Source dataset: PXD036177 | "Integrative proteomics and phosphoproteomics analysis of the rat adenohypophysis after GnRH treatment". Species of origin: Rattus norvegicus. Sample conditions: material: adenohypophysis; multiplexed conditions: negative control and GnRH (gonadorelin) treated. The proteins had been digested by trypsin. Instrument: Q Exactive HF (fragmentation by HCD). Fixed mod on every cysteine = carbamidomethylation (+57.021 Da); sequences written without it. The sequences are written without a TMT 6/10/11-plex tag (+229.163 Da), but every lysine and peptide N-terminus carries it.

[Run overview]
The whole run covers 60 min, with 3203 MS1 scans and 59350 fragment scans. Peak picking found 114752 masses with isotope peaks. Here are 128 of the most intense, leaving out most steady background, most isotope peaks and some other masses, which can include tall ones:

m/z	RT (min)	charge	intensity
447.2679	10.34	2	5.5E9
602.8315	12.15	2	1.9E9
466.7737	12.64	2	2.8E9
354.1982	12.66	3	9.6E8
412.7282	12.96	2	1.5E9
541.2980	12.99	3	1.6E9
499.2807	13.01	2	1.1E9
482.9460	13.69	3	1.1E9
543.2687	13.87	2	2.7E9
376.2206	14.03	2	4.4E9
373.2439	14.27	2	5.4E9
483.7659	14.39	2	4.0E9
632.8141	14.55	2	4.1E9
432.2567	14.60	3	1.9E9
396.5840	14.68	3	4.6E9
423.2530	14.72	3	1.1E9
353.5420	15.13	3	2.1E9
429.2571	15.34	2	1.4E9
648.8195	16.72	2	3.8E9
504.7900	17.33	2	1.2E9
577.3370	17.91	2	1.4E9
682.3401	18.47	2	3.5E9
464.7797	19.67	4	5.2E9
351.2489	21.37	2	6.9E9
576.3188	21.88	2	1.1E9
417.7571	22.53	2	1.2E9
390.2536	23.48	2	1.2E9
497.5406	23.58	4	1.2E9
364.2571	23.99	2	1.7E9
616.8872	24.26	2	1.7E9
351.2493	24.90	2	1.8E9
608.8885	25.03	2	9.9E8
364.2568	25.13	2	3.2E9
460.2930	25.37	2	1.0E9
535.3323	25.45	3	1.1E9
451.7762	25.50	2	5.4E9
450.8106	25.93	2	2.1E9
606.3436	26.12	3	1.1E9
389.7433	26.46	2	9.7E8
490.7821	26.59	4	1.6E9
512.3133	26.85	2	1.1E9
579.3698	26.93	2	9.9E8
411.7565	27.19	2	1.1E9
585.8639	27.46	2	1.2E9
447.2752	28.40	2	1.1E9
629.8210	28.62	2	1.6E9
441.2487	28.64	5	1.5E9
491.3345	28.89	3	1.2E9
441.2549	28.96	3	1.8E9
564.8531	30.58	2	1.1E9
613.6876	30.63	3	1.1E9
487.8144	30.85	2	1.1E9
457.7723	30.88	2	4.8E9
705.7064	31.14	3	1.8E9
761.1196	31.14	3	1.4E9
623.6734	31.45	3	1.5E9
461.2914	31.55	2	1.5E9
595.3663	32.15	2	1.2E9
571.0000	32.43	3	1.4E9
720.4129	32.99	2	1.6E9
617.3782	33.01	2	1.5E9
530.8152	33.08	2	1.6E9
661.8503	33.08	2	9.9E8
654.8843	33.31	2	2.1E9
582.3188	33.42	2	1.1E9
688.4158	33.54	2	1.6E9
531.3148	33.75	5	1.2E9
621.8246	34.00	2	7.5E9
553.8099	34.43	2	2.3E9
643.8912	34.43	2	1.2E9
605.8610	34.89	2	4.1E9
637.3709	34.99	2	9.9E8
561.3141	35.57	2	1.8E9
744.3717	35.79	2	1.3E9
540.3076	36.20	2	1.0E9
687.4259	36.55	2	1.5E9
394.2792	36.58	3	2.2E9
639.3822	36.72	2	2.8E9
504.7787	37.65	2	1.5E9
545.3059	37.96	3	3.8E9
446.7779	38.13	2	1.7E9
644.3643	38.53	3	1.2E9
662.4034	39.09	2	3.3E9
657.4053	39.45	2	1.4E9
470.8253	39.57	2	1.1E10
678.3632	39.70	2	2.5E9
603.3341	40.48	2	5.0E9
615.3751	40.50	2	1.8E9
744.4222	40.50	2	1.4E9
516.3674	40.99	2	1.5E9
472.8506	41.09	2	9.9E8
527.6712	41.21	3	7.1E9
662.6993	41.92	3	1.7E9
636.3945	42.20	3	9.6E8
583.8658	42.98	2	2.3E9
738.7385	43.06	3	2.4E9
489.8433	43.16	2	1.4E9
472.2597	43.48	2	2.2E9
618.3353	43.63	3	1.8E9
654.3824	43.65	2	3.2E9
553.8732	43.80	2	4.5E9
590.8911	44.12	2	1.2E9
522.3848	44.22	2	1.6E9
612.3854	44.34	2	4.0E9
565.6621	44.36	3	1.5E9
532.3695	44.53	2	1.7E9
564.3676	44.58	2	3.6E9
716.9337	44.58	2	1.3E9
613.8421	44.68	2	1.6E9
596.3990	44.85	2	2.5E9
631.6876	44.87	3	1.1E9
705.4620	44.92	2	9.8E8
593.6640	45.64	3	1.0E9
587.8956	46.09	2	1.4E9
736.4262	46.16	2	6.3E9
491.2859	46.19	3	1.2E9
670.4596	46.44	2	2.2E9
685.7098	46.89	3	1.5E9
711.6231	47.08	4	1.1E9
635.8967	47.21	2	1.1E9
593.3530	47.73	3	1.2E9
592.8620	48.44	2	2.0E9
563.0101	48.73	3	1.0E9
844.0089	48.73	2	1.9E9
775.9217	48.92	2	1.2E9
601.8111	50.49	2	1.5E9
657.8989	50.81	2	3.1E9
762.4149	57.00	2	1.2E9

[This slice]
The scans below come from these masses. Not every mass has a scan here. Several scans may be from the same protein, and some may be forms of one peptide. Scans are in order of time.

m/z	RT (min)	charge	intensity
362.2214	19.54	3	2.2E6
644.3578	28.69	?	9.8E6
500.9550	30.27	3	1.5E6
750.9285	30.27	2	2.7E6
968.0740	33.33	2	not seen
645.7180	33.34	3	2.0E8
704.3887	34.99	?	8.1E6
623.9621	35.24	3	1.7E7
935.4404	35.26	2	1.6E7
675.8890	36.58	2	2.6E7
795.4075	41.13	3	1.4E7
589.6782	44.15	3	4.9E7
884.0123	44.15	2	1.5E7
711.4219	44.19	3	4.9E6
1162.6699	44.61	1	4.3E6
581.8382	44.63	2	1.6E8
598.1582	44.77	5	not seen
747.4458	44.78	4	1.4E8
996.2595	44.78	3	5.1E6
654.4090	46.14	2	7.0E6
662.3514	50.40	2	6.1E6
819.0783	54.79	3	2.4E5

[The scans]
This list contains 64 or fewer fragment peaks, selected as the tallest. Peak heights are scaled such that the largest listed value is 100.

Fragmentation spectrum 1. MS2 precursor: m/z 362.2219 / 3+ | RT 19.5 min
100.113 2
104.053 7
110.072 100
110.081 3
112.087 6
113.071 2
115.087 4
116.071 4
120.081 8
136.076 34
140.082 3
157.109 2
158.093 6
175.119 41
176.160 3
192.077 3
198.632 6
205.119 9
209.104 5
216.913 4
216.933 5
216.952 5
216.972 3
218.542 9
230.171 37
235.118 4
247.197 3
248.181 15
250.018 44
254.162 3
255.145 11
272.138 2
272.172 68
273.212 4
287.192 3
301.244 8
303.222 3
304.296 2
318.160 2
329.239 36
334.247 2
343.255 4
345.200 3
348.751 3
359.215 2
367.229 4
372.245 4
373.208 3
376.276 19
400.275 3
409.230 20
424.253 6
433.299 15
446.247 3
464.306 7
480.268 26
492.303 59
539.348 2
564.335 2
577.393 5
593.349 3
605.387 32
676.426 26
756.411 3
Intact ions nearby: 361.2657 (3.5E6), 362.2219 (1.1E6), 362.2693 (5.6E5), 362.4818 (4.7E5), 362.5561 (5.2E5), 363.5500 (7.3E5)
First choice: VYLAHPR (confidence 99%)
From: Dmx-like 2 (Dmxl2, F1M3W5)
Peak identities: immonium H at 110.072 | immonium R-NH3 at 112.087 | immonium Y at 136.076 | y1-H2O at 157.109 | y1-NH3 at 158.093 | y1 at 175.119 | y3 2+ at 205.119 | internal AH at 209.104 | tag ion at 230.171 | internal HP at 235.118 | y2-H2O at 254.162 | y2-NH3 at 255.145 | y2 at 272.172 | a1 at 301.244 | b1 at 329.239 | y3 at 409.230 | a2 at 464.306 | y4 at 480.268 | b2 at 492.303 | a3 at 577.393 | y5 at 593.349 | b3 at 605.387 | b4 at 676.426 | y6 at 756.411

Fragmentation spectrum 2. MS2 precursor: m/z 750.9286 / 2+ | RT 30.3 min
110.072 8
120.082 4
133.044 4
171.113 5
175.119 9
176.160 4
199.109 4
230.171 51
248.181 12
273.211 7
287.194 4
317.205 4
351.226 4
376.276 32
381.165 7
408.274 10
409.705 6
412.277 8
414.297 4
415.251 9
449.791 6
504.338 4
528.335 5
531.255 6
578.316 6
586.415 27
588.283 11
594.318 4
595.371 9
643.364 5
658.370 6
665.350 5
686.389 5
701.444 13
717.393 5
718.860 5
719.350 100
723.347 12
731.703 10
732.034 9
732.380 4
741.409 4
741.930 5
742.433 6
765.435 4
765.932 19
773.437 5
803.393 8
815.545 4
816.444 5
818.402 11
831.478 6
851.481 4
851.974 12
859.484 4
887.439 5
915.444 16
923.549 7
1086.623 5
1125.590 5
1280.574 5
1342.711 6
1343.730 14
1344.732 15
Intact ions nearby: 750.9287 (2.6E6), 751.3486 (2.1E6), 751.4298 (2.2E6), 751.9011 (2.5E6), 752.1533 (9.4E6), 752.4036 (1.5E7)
First choice: GQYSSYPIK (confidence 99%)
From: a variant or close relative of Protein transport protein Sec61 subunit alpha isoform 1 (Sec61a1, P61621)
Peak identities: tag ion at 230.171 | b1 at 287.194 | y1 at 376.276 | b2 at 415.251 | b3 at 578.316 | y3 at 586.415 | b4 at 665.350 | precursor-H2O 2+ at 741.930 | precursor-H2O 2+ iso1 at 742.433 | b6 at 915.444 | y6 at 923.549 | y7 at 1086.623 | b8 at 1125.590

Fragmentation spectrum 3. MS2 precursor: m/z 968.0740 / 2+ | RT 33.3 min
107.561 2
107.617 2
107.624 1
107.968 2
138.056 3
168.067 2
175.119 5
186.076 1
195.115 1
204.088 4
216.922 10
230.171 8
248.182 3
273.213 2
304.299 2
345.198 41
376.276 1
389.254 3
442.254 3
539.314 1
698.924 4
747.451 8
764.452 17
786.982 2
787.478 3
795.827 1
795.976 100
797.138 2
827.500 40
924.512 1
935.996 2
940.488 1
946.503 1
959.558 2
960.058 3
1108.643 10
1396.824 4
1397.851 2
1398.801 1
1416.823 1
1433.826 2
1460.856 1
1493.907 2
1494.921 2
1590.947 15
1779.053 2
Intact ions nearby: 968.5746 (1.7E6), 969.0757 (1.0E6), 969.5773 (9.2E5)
First choice: DPPPKDPVIETIR (confidence 99%)
From: Alpha-1-inhibitor 3 (A1i3, P14046) (or a close relative)
Peak identities: y1 at 175.119 | internal PP at 195.115 | tag ion at 230.171 | b1 at 345.198 | y3 at 389.254 | b2 at 442.254 | y10 2+ at 698.924 | y11 2+ at 747.451 | internal PPPKD at 764.452 | y12 2+ at 795.976 | y7 at 827.500 | y8-H2O at 924.512 | precursor-NH3 2+ at 959.558 | precursor-NH3 2+ iso1 at 960.058 | b6 at 1108.643 | y12 at 1590.947

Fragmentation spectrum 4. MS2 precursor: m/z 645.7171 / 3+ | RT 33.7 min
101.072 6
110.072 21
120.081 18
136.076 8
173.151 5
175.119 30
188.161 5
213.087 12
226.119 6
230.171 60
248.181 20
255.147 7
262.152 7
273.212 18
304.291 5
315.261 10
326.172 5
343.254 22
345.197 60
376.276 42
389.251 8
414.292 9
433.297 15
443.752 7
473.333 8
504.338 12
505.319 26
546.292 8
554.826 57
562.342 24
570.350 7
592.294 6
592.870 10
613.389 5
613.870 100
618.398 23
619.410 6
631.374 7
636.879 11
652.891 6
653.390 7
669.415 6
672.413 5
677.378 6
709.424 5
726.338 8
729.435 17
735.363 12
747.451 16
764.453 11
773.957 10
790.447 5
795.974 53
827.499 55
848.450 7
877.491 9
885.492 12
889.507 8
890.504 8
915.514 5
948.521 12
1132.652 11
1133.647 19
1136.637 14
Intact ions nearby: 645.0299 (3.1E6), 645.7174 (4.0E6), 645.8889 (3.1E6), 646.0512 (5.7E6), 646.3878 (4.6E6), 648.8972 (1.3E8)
The same neutral mass as scan 3, in a different charge state and at about the same time. The peaks in common include scan 3's b1, y1, y3, y7, y11 2+ and y12 2+.
First choice: DPPPKDPVIETIR (confidence 99%)
From: Alpha-1-inhibitor 3 (A1i3, P14046) (or a close relative)
Peak identities: y1 at 175.119 | tag ion at 230.171 | b1 at 345.197 | y3 at 389.251 | b6 2+ at 554.826 | y5 at 631.374 | b8 2+ at 652.891 | internal PVIETI at 653.390 | internal KDPV at 669.415 | b9 2+ at 709.424 | y11 2+ at 747.451 | internal PPPKD at 764.453 | b10 2+ at 773.957 | y12 2+ at 795.974 | y7 at 827.499

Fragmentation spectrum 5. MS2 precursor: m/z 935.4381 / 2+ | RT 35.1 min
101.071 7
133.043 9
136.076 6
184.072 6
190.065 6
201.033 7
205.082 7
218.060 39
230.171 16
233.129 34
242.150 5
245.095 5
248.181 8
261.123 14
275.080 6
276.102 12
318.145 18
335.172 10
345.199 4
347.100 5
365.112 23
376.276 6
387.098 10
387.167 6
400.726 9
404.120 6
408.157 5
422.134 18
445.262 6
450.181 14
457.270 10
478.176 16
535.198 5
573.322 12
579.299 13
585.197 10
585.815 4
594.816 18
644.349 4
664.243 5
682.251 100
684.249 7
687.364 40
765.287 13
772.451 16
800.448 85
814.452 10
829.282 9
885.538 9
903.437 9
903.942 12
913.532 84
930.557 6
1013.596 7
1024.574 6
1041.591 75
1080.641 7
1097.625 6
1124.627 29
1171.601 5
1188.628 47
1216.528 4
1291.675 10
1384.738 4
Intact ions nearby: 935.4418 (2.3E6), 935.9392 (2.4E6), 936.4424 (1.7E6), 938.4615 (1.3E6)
First choice: NTQNLIQM[+15.9949]PYGCGE (confidence 80%) / NTQNLLQM[+15.9949]PYGCGE (confidence 20%)
I/L variants: identical fragment masses.
From: Alpha-1-inhibitor 3 (A1i3, P14046) (or a close relative)
Peak identities (best match): immonium Q at 101.071 | immonium C(cam) at 133.043 | immonium Y at 136.076 | internal GC-CO at 190.065 | y2 at 205.082 | internal GC at 218.060 | tag ion at 230.171 | internal PY-CO at 233.129 | internal IQ at 242.150 | internal M[+15.9949]P at 245.095 | internal PY at 261.123 | internal GCG at 275.080 | internal QM[+15.9949] at 276.102 | internal PYG at 318.145 | y3-H2O at 347.100 | y3 at 365.112 | y4-H2O at 404.120 | internal M[+15.9949]PY at 408.157 | y4 at 422.134 | b2 at 445.262 | internal PYGC at 478.176 | internal PYGCG at 535.198 | b3 at 573.322 | y5 at 585.197 | y6-H2O at 664.243 | y6 at 682.251 | b4 at 687.364 | y7-CH4SO at 765.287 | a5 at 772.451 | b5 at 800.448 | y7 at 829.282 | a6 at 885.538 | precursor-CH4SO 2+ at 903.437 | precursor-CH4SO 2+ iso1 at 903.942 | b6 at 913.532 | a7 at 1013.596 | b7-NH3 at 1024.574 | b7 at 1041.591 | b8-CH4SO at 1124.627 | b8-NH3 at 1171.601 | b8 at 1188.628 | b10-CH4SO at 1384.738

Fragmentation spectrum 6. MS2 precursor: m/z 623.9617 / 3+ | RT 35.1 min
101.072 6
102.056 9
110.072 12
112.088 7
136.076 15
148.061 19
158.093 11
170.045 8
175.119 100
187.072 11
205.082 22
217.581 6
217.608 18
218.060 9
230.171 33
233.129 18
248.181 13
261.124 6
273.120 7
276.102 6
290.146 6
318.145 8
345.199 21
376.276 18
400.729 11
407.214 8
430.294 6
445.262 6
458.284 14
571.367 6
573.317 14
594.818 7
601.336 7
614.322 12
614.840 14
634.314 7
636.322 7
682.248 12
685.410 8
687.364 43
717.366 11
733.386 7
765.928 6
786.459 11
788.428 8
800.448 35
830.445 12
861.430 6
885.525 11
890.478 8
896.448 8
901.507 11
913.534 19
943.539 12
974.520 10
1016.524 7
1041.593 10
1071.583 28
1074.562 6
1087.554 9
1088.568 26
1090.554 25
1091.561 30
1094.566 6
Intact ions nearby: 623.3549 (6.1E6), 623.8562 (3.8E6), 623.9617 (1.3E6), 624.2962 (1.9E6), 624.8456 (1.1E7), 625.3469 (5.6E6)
First choice: NTQNLIQM[+15.9949]PYGCGE (confidence 80%) / NTQNLLQM[+15.9949]PYGCGE (confidence 20%)
I/L variants: identical fragment masses.
From: Alpha-1-inhibitor 3 (A1i3, P14046) (or a close relative)
Peak identities (best match): immonium Q at 101.072 | immonium E at 102.056 | immonium Y at 136.076 | y1 at 148.061 | y2-H2O at 187.072 | y2 at 205.082 | tag ion at 230.171 | internal PYG at 318.145 | b2 at 445.262 | b3 at 573.317 | y6 at 682.248 | b4 at 687.364 | b5 at 800.448 | b6 at 913.534 | b7 at 1041.593

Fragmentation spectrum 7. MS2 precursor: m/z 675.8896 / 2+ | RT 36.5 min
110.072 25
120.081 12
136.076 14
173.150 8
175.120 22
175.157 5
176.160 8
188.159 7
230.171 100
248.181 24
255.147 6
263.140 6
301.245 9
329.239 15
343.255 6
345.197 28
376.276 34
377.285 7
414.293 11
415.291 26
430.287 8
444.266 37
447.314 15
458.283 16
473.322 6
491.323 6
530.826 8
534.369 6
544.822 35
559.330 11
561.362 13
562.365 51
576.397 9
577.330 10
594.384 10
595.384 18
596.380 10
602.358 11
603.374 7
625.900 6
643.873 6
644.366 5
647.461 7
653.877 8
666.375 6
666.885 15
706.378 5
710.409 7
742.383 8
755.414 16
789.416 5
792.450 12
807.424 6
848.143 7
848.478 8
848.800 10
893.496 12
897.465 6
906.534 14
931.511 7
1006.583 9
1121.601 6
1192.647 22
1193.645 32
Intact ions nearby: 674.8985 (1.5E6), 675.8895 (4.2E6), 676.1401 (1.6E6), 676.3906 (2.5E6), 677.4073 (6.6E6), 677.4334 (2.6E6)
First choice: DTITEWK (confidence 65%) / DTLTEWK (confidence 15%) / DLTTEWK (confidence 5%)
From: Alpha-1-inhibitor 3 (A1i3, P14046) (or a close relative), if the peptide is right
Peak identities (best match): tag ion at 230.171 | b1 at 345.197 | y1 at 376.276 | y5-H2O 2+ at 444.266 | b3 at 559.330 | y2 at 562.365 | precursor-H2O 2+ at 666.885 | b5 at 789.416 | y4 at 792.450 | y6 at 1006.583

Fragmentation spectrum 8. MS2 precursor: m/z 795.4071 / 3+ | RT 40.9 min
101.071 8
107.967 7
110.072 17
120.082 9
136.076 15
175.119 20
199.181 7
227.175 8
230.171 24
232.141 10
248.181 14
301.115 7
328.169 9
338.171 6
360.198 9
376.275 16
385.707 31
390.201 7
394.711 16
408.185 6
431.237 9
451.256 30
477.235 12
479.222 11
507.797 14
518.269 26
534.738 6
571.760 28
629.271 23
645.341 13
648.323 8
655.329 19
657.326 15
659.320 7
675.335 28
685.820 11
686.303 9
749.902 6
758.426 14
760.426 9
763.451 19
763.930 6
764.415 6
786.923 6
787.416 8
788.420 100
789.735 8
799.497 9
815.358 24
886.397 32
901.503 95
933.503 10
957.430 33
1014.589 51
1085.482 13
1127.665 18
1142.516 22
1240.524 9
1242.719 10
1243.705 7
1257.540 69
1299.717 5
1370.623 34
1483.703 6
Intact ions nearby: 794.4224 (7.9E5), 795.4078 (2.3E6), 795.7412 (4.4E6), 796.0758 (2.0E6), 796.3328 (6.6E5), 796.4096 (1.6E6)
First choice: CSPTLLLLN[+0.9840]GQAACHSAQGR (confidence 99%)
From: Coatomer subunit epsilon (Cope_predicted, A6KA60)
Peak identities: immonium Q at 101.071 | immonium H at 110.072 | y1 at 175.119 | internal LL-CO at 199.181 | internal LL at 227.175 | tag ion at 230.171 | y2 at 232.141 | internal N[+0.9840]GQ at 301.115 | y6 2+ at 328.169 | y3 at 360.198 | b1 at 390.201 | y7 2+ at 408.185 | y4 at 431.237 | b2 at 477.235 | y9 2+ at 479.222 | y5 at 518.269 | y10-NH3 2+ at 534.738 | y11 2+ at 571.760 | y12 2+ at 629.271 | y6 at 655.329 | b4-H2O at 657.326 | b4 at 675.335 | y13 2+ at 685.820 | a5 at 760.426 | b5 at 788.420 | precursor-NH3 3+ at 789.735 | y7 at 815.358 | y8 at 886.397 | b6 at 901.503 | y9 at 957.430 | b7 at 1014.589 | y10 at 1085.482 | b8 at 1127.665 | y11 at 1142.516 | y12-NH3 at 1240.524 | y12 at 1257.540 | b10 at 1299.717 | y13 at 1370.623 | y14 at 1483.703

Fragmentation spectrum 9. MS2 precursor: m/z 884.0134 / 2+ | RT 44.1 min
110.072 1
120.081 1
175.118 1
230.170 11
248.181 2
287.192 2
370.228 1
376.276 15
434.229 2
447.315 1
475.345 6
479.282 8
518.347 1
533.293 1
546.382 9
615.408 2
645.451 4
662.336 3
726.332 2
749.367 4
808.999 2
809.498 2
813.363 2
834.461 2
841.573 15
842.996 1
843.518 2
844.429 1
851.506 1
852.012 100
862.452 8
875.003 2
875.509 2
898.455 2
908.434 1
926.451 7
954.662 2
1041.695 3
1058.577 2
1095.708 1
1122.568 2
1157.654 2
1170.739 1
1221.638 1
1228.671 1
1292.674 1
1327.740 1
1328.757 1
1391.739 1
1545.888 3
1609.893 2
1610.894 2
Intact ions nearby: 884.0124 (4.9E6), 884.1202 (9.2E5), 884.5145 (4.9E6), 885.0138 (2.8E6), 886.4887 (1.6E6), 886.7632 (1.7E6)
First choice: GM[+15.9949]YESLPVVAVK (confidence 99%)
From: Alpha-1-inhibitor 3 (A1i3, P14046)
Peak identities: tag ion at 230.170 | b1 at 287.192 | b2-CH4SO at 370.228 | y1 at 376.276 | b2 at 434.229 | y2 at 475.345 | b3-CH4SO at 533.293 | y3 at 546.382 | y4 at 645.451 | b4-CH4SO at 662.336 | b4 at 726.332 | b5-CH4SO at 749.367 | b5 at 813.363 | y6 at 841.573 | precursor-CH4SO 2+ at 852.012 | b6-CH4SO at 862.452 | precursor-H2O 2+ at 875.003 | precursor-NH3 2+ at 875.509 | a6 at 898.455 | b6-H2O at 908.434 | b6 at 926.451 | y7 at 954.662 | y8 at 1041.695 | b8-CH4SO at 1058.577 | b8 at 1122.568 | y9 at 1170.739 | b9 at 1221.638 | b10-CH4SO at 1228.671 | b10 at 1292.674 | b11-CH4SO at 1327.740 | b11 at 1391.739

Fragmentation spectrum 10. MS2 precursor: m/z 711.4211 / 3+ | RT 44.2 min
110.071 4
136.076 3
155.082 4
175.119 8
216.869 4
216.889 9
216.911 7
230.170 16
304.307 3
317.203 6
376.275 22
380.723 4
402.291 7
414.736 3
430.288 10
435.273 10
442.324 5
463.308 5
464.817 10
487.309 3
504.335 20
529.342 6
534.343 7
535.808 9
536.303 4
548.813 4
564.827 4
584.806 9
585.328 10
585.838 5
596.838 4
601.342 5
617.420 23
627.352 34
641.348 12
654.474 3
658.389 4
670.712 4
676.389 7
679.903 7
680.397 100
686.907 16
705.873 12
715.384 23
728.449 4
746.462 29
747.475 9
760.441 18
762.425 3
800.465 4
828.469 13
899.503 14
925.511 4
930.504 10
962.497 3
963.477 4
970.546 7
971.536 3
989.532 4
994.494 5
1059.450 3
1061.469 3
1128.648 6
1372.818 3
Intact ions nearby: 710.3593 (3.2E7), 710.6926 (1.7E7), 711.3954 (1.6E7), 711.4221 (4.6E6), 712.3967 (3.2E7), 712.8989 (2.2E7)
First choice: KLLDELSDPEASK (confidence 99%)
From: Dmx-like 2 (Dmxl2, F1M3W5)
Peak identities: tag ion at 230.170 | y1 at 376.275 | y5 2+ at 380.723 | y2 at 463.308 | b4 2+ at 464.817 | b5 2+ at 529.342 | y3 at 534.343 | b8 2+ at 686.907 | y5 at 760.441 | y7 at 962.497 | b8 at 1372.818

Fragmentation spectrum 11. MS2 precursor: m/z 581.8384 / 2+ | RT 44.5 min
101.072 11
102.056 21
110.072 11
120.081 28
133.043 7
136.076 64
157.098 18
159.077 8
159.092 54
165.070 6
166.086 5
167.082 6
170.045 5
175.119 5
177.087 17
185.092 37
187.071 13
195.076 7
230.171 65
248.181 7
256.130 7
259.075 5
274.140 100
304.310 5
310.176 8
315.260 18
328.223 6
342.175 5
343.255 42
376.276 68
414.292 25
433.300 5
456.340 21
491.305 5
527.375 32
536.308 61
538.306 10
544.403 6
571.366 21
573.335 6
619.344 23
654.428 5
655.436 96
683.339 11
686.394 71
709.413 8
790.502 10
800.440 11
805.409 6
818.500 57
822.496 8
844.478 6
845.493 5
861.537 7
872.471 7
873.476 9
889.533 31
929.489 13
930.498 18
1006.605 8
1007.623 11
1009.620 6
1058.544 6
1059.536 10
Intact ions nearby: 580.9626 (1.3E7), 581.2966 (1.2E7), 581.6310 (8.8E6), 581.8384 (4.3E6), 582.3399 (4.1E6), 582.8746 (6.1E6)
First choice: LALQYAPSA (confidence 99%)
From: Coatomer subunit epsilon (Cope_predicted, A6KA60)
Peak identities: immonium Q at 101.072 | immonium Y at 136.076 | y2-H2O at 159.077 | y2 at 177.087 | tag ion at 230.171 | y3-H2O at 256.130 | y3 at 274.140 | a1 at 315.260 | b1 at 343.255 | b2 at 414.292 | b3 at 527.375 | b4 at 655.436 | a5 at 790.502 | b5 at 818.500 | a6 at 861.537 | b6 at 889.533

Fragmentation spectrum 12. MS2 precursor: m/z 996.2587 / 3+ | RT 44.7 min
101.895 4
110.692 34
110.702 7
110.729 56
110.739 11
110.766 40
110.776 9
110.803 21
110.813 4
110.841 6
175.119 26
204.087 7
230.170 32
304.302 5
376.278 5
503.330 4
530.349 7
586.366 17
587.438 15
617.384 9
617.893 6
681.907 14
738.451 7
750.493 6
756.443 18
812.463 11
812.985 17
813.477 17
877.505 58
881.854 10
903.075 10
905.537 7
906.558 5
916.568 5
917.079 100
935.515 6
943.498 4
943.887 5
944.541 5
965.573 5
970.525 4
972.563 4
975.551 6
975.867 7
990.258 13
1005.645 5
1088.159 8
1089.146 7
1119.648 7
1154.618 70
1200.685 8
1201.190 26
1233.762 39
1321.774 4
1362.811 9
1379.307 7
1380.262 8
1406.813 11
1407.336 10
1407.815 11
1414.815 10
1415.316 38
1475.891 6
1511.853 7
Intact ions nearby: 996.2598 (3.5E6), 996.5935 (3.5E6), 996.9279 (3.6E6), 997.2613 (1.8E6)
First choice: KYGVVLDEIKPSSAPELQAVR (confidence 99%)
From: Coatomer subunit epsilon (Cope_predicted, A6KA60)
Peak identities: y1 at 175.119 | tag ion at 230.170 | b5 2+ at 503.330 | y5 at 586.366 | b7 2+ at 617.384 | b8 2+ at 681.907 | b9 2+ at 738.451 | b2 at 750.493 | y12 2+ at 756.443 | y7 at 812.463 | y13 2+ at 812.985 | y14 2+ at 877.505 | b10 2+ at 917.079 | y9 at 970.525 | precursor-H2O 3+ at 990.258 | b5 at 1005.645 | b14 2+ at 1088.159 | y11 at 1154.618 | b7 at 1233.762 | b18 2+ at 1321.774 | b8 at 1362.811 | b9 at 1475.891

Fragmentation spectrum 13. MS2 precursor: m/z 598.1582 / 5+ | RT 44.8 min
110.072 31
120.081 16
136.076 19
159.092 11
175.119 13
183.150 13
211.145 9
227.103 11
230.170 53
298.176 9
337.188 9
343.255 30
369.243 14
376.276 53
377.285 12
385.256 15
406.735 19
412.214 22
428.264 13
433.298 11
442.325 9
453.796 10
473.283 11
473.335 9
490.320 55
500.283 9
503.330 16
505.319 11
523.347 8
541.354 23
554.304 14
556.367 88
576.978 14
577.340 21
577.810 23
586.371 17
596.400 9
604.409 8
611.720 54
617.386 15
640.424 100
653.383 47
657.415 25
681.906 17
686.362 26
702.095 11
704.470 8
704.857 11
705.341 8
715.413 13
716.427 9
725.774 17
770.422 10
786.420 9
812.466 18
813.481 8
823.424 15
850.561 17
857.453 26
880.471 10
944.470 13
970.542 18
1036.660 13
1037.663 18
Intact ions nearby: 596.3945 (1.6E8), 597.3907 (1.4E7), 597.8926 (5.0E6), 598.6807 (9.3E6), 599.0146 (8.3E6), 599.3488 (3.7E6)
The same neutral mass as scan 12, in a different charge state and at about the same time. Shared peaks include scan 12's b5 2+, b7 2+, b8 2+, y1, y5, y7 and y9.
First choice: KYGVVLDEIKPSSAPELQAVR (confidence 99%)
From: Coatomer subunit epsilon (Cope_predicted, A6KA60)
Peak identities: immonium Y at 136.076 | y1 at 175.119 | tag ion at 230.170 | y7 2+ at 406.735 | b4 2+ at 453.796 | y4 at 473.283 | b5 2+ at 503.330 | y11 2+ at 577.810 | y5 at 586.371 | b10 3+ at 611.720 | b7 2+ at 617.386 | b8 2+ at 681.906 | b13 3+ at 702.095 | y6 at 715.413 | b14 3+ at 725.774 | y7 at 812.466 | y9 at 970.542

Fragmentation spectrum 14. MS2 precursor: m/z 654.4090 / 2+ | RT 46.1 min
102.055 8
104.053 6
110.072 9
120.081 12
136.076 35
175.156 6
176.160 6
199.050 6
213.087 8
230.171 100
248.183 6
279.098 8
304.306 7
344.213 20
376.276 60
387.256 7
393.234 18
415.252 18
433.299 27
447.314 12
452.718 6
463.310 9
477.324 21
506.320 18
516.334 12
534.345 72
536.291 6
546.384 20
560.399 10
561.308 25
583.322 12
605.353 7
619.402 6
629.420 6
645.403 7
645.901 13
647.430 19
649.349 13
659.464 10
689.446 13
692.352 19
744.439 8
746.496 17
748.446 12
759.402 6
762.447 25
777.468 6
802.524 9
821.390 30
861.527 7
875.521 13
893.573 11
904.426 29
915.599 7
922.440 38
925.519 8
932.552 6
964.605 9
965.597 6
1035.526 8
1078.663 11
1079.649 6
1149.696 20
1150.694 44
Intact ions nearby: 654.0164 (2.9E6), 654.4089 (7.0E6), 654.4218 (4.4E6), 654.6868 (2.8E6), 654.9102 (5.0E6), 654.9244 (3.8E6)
First choice: NAFSLLGK (confidence 99%)
From: Dmx-like 2 (Dmxl2, F1M3W5)
Peak identities: immonium F at 120.081 | tag ion at 230.171 | b1 at 344.213 | y1 at 376.276 | a2 at 387.256 | b2 at 415.252 | y2 at 433.299 | y3 at 546.384 | precursor-H2O 2+ at 645.403 | precursor-NH3 2+ at 645.901 | b4 at 649.349 | y4 at 659.464 | b5-H2O at 744.439 | y5 at 746.496 | b5 at 762.447 | b6 at 875.521 | y6 at 893.573 | b7 at 932.552 | y7 at 964.605
Probably mixed in: TTEMETIYDLGTK (3+), giving y2 at 477.324 | y3 at 534.345 | b3 at 561.308 | y4 at 647.430 | b4 at 692.352 | b5 at 821.390 | b6 at 922.440 | y6 at 925.519 | b7 at 1035.526

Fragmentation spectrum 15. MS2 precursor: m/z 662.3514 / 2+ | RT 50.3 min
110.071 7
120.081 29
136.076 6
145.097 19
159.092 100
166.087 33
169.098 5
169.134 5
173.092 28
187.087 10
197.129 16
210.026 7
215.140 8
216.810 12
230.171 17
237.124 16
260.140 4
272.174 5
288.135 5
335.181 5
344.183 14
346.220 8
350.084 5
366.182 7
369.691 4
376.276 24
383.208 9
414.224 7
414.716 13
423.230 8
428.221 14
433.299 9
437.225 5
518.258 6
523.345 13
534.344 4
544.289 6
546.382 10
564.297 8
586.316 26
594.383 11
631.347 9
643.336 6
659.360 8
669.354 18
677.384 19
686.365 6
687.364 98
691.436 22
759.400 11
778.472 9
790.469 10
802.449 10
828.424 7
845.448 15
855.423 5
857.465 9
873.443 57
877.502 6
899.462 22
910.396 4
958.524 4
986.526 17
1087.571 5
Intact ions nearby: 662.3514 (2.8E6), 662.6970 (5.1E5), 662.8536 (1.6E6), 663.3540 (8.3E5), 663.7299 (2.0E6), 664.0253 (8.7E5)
First choice: GQGNTWLTAF (confidence 99%)
From: Alpha-1-inhibitor 3 (A1i3, P14046) (or a close relative)
Peak identities: immonium F at 120.081 | internal TA-CO at 145.097 | immonium W at 159.092 | y1 at 166.087 | internal TA at 173.092 | internal LT-H2O at 197.129 | internal LT at 215.140 | tag ion at 230.171 | y2 at 237.124 | internal TW-CO at 260.140 | internal TW at 288.135 | b4 at 586.316 | b5-H2O at 669.354 | b5 at 687.364 | a6 at 845.448 | b6 at 873.443 | b7 at 986.526 | b8 at 1087.571

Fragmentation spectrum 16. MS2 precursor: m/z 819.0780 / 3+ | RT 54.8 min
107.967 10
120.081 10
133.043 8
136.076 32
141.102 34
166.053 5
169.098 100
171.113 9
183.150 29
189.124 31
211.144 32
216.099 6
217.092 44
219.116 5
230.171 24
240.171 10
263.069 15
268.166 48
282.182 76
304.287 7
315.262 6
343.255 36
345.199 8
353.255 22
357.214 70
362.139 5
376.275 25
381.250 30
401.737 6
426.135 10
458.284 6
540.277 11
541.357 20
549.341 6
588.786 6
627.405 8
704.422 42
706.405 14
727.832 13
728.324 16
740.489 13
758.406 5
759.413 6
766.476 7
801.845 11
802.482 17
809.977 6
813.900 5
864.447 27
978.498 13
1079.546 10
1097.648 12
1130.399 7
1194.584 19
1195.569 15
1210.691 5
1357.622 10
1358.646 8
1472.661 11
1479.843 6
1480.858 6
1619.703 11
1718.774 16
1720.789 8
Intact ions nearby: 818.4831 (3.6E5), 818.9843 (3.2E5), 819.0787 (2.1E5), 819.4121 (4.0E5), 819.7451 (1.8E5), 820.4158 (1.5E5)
First choice: LPTYCNTDYDM[+15.9949]VPLAVPAVA (confidence 98%)
From: Alpha-1-inhibitor 3 (A1i3, P14046)
Peak identities: immonium C(cam) at 133.043 | immonium Y at 136.076 | y2-H2O at 171.113 | y2 at 189.124 | tag ion at 230.171 | internal AVP at 268.166 | internal PLA at 282.182 | a1 at 315.262 | b1 at 343.255 | y4 at 357.214 | internal DM[+15.9949]V at 362.139 | internal VPLA at 381.250 | internal YDM[+15.9949] at 426.135 | b3 at 541.357 | internal PLAVPA at 549.341 | b4 at 704.422 | b5 at 864.447 | b6 at 978.498 | b7 at 1079.546 | b8 at 1194.584 | b9 at 1357.622 | b10 at 1472.661 | b11 at 1619.703 | b12 at 1718.774

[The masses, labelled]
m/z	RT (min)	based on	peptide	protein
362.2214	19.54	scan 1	VYLAHPR	Dmxl2
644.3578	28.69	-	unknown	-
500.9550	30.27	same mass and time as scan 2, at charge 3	GQYSSYPIK	a variant or close relative of Sec61a1
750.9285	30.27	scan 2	GQYSSYPIK	a variant or close relative of Sec61a1
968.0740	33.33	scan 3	DPPPKDPVIETIR	A1i3 (or a close relative)
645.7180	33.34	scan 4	DPPPKDPVIETIR	A1i3 (or a close relative)
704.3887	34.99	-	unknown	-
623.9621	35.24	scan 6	NTQNLIQM[+15.9949]PYGCGE (I or L uncertain)	A1i3 (or a close relative)
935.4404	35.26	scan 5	NTQNLIQM[+15.9949]PYGCGE (I or L uncertain)	A1i3 (or a close relative)
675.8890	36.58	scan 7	DTITEWK (uncertain)	A1i3 (or a close relative), if the peptide is right
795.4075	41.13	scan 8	CSPTLLLLN[+0.9840]GQAACHSAQGR	Coatomer subunit epsilon (A6KA60)
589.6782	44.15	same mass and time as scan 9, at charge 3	GM[+15.9949]YESLPVVAVK	A1i3
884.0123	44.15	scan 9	GM[+15.9949]YESLPVVAVK	A1i3
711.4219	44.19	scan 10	KLLDELSDPEASK	Dmxl2
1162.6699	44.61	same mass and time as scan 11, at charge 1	LALQYAPSA	Coatomer subunit epsilon (A6KA60)
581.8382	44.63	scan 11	LALQYAPSA	Coatomer subunit epsilon (A6KA60)
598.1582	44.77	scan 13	KYGVVLDEIKPSSAPELQAVR	Coatomer subunit epsilon (A6KA60)
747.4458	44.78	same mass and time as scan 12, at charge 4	KYGVVLDEIKPSSAPELQAVR	Coatomer subunit epsilon (A6KA60)
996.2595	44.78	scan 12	KYGVVLDEIKPSSAPELQAVR	Coatomer subunit epsilon (A6KA60)
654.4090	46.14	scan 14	NAFSLLGK	Dmxl2
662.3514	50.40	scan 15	GQGNTWLTAF	A1i3 (or a close relative)
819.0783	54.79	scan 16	LPTYCNTDYDM[+15.9949]VPLAVPAVA	A1i3

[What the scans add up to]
- Scans 1, 10 and 14: 3 peptides of Dmx-like 2 (Dmxl2, F1M3W5). These scans cover residues 227-233, 801-813 and 1712-1719 of its 3056 residues.
- Scans 3, 4, 5, 6, 9, 15 and 16: 5 peptides of Alpha-1-inhibitor 3 (A1i3, P14046). These scans cover residues 674-693, 701-712, 723-735, 964-977 and 1038-1047 of its 1477 residues. 3 of the peptides could also come from a close relative. Scan 7 may belong here too.
- Scans 8, 11, 12 and 13: 3 peptides of Coatomer subunit epsilon (Cope_predicted, A6KA60). These scans cover residues 65-85, 212-231 and 277-285 of its 285 residues.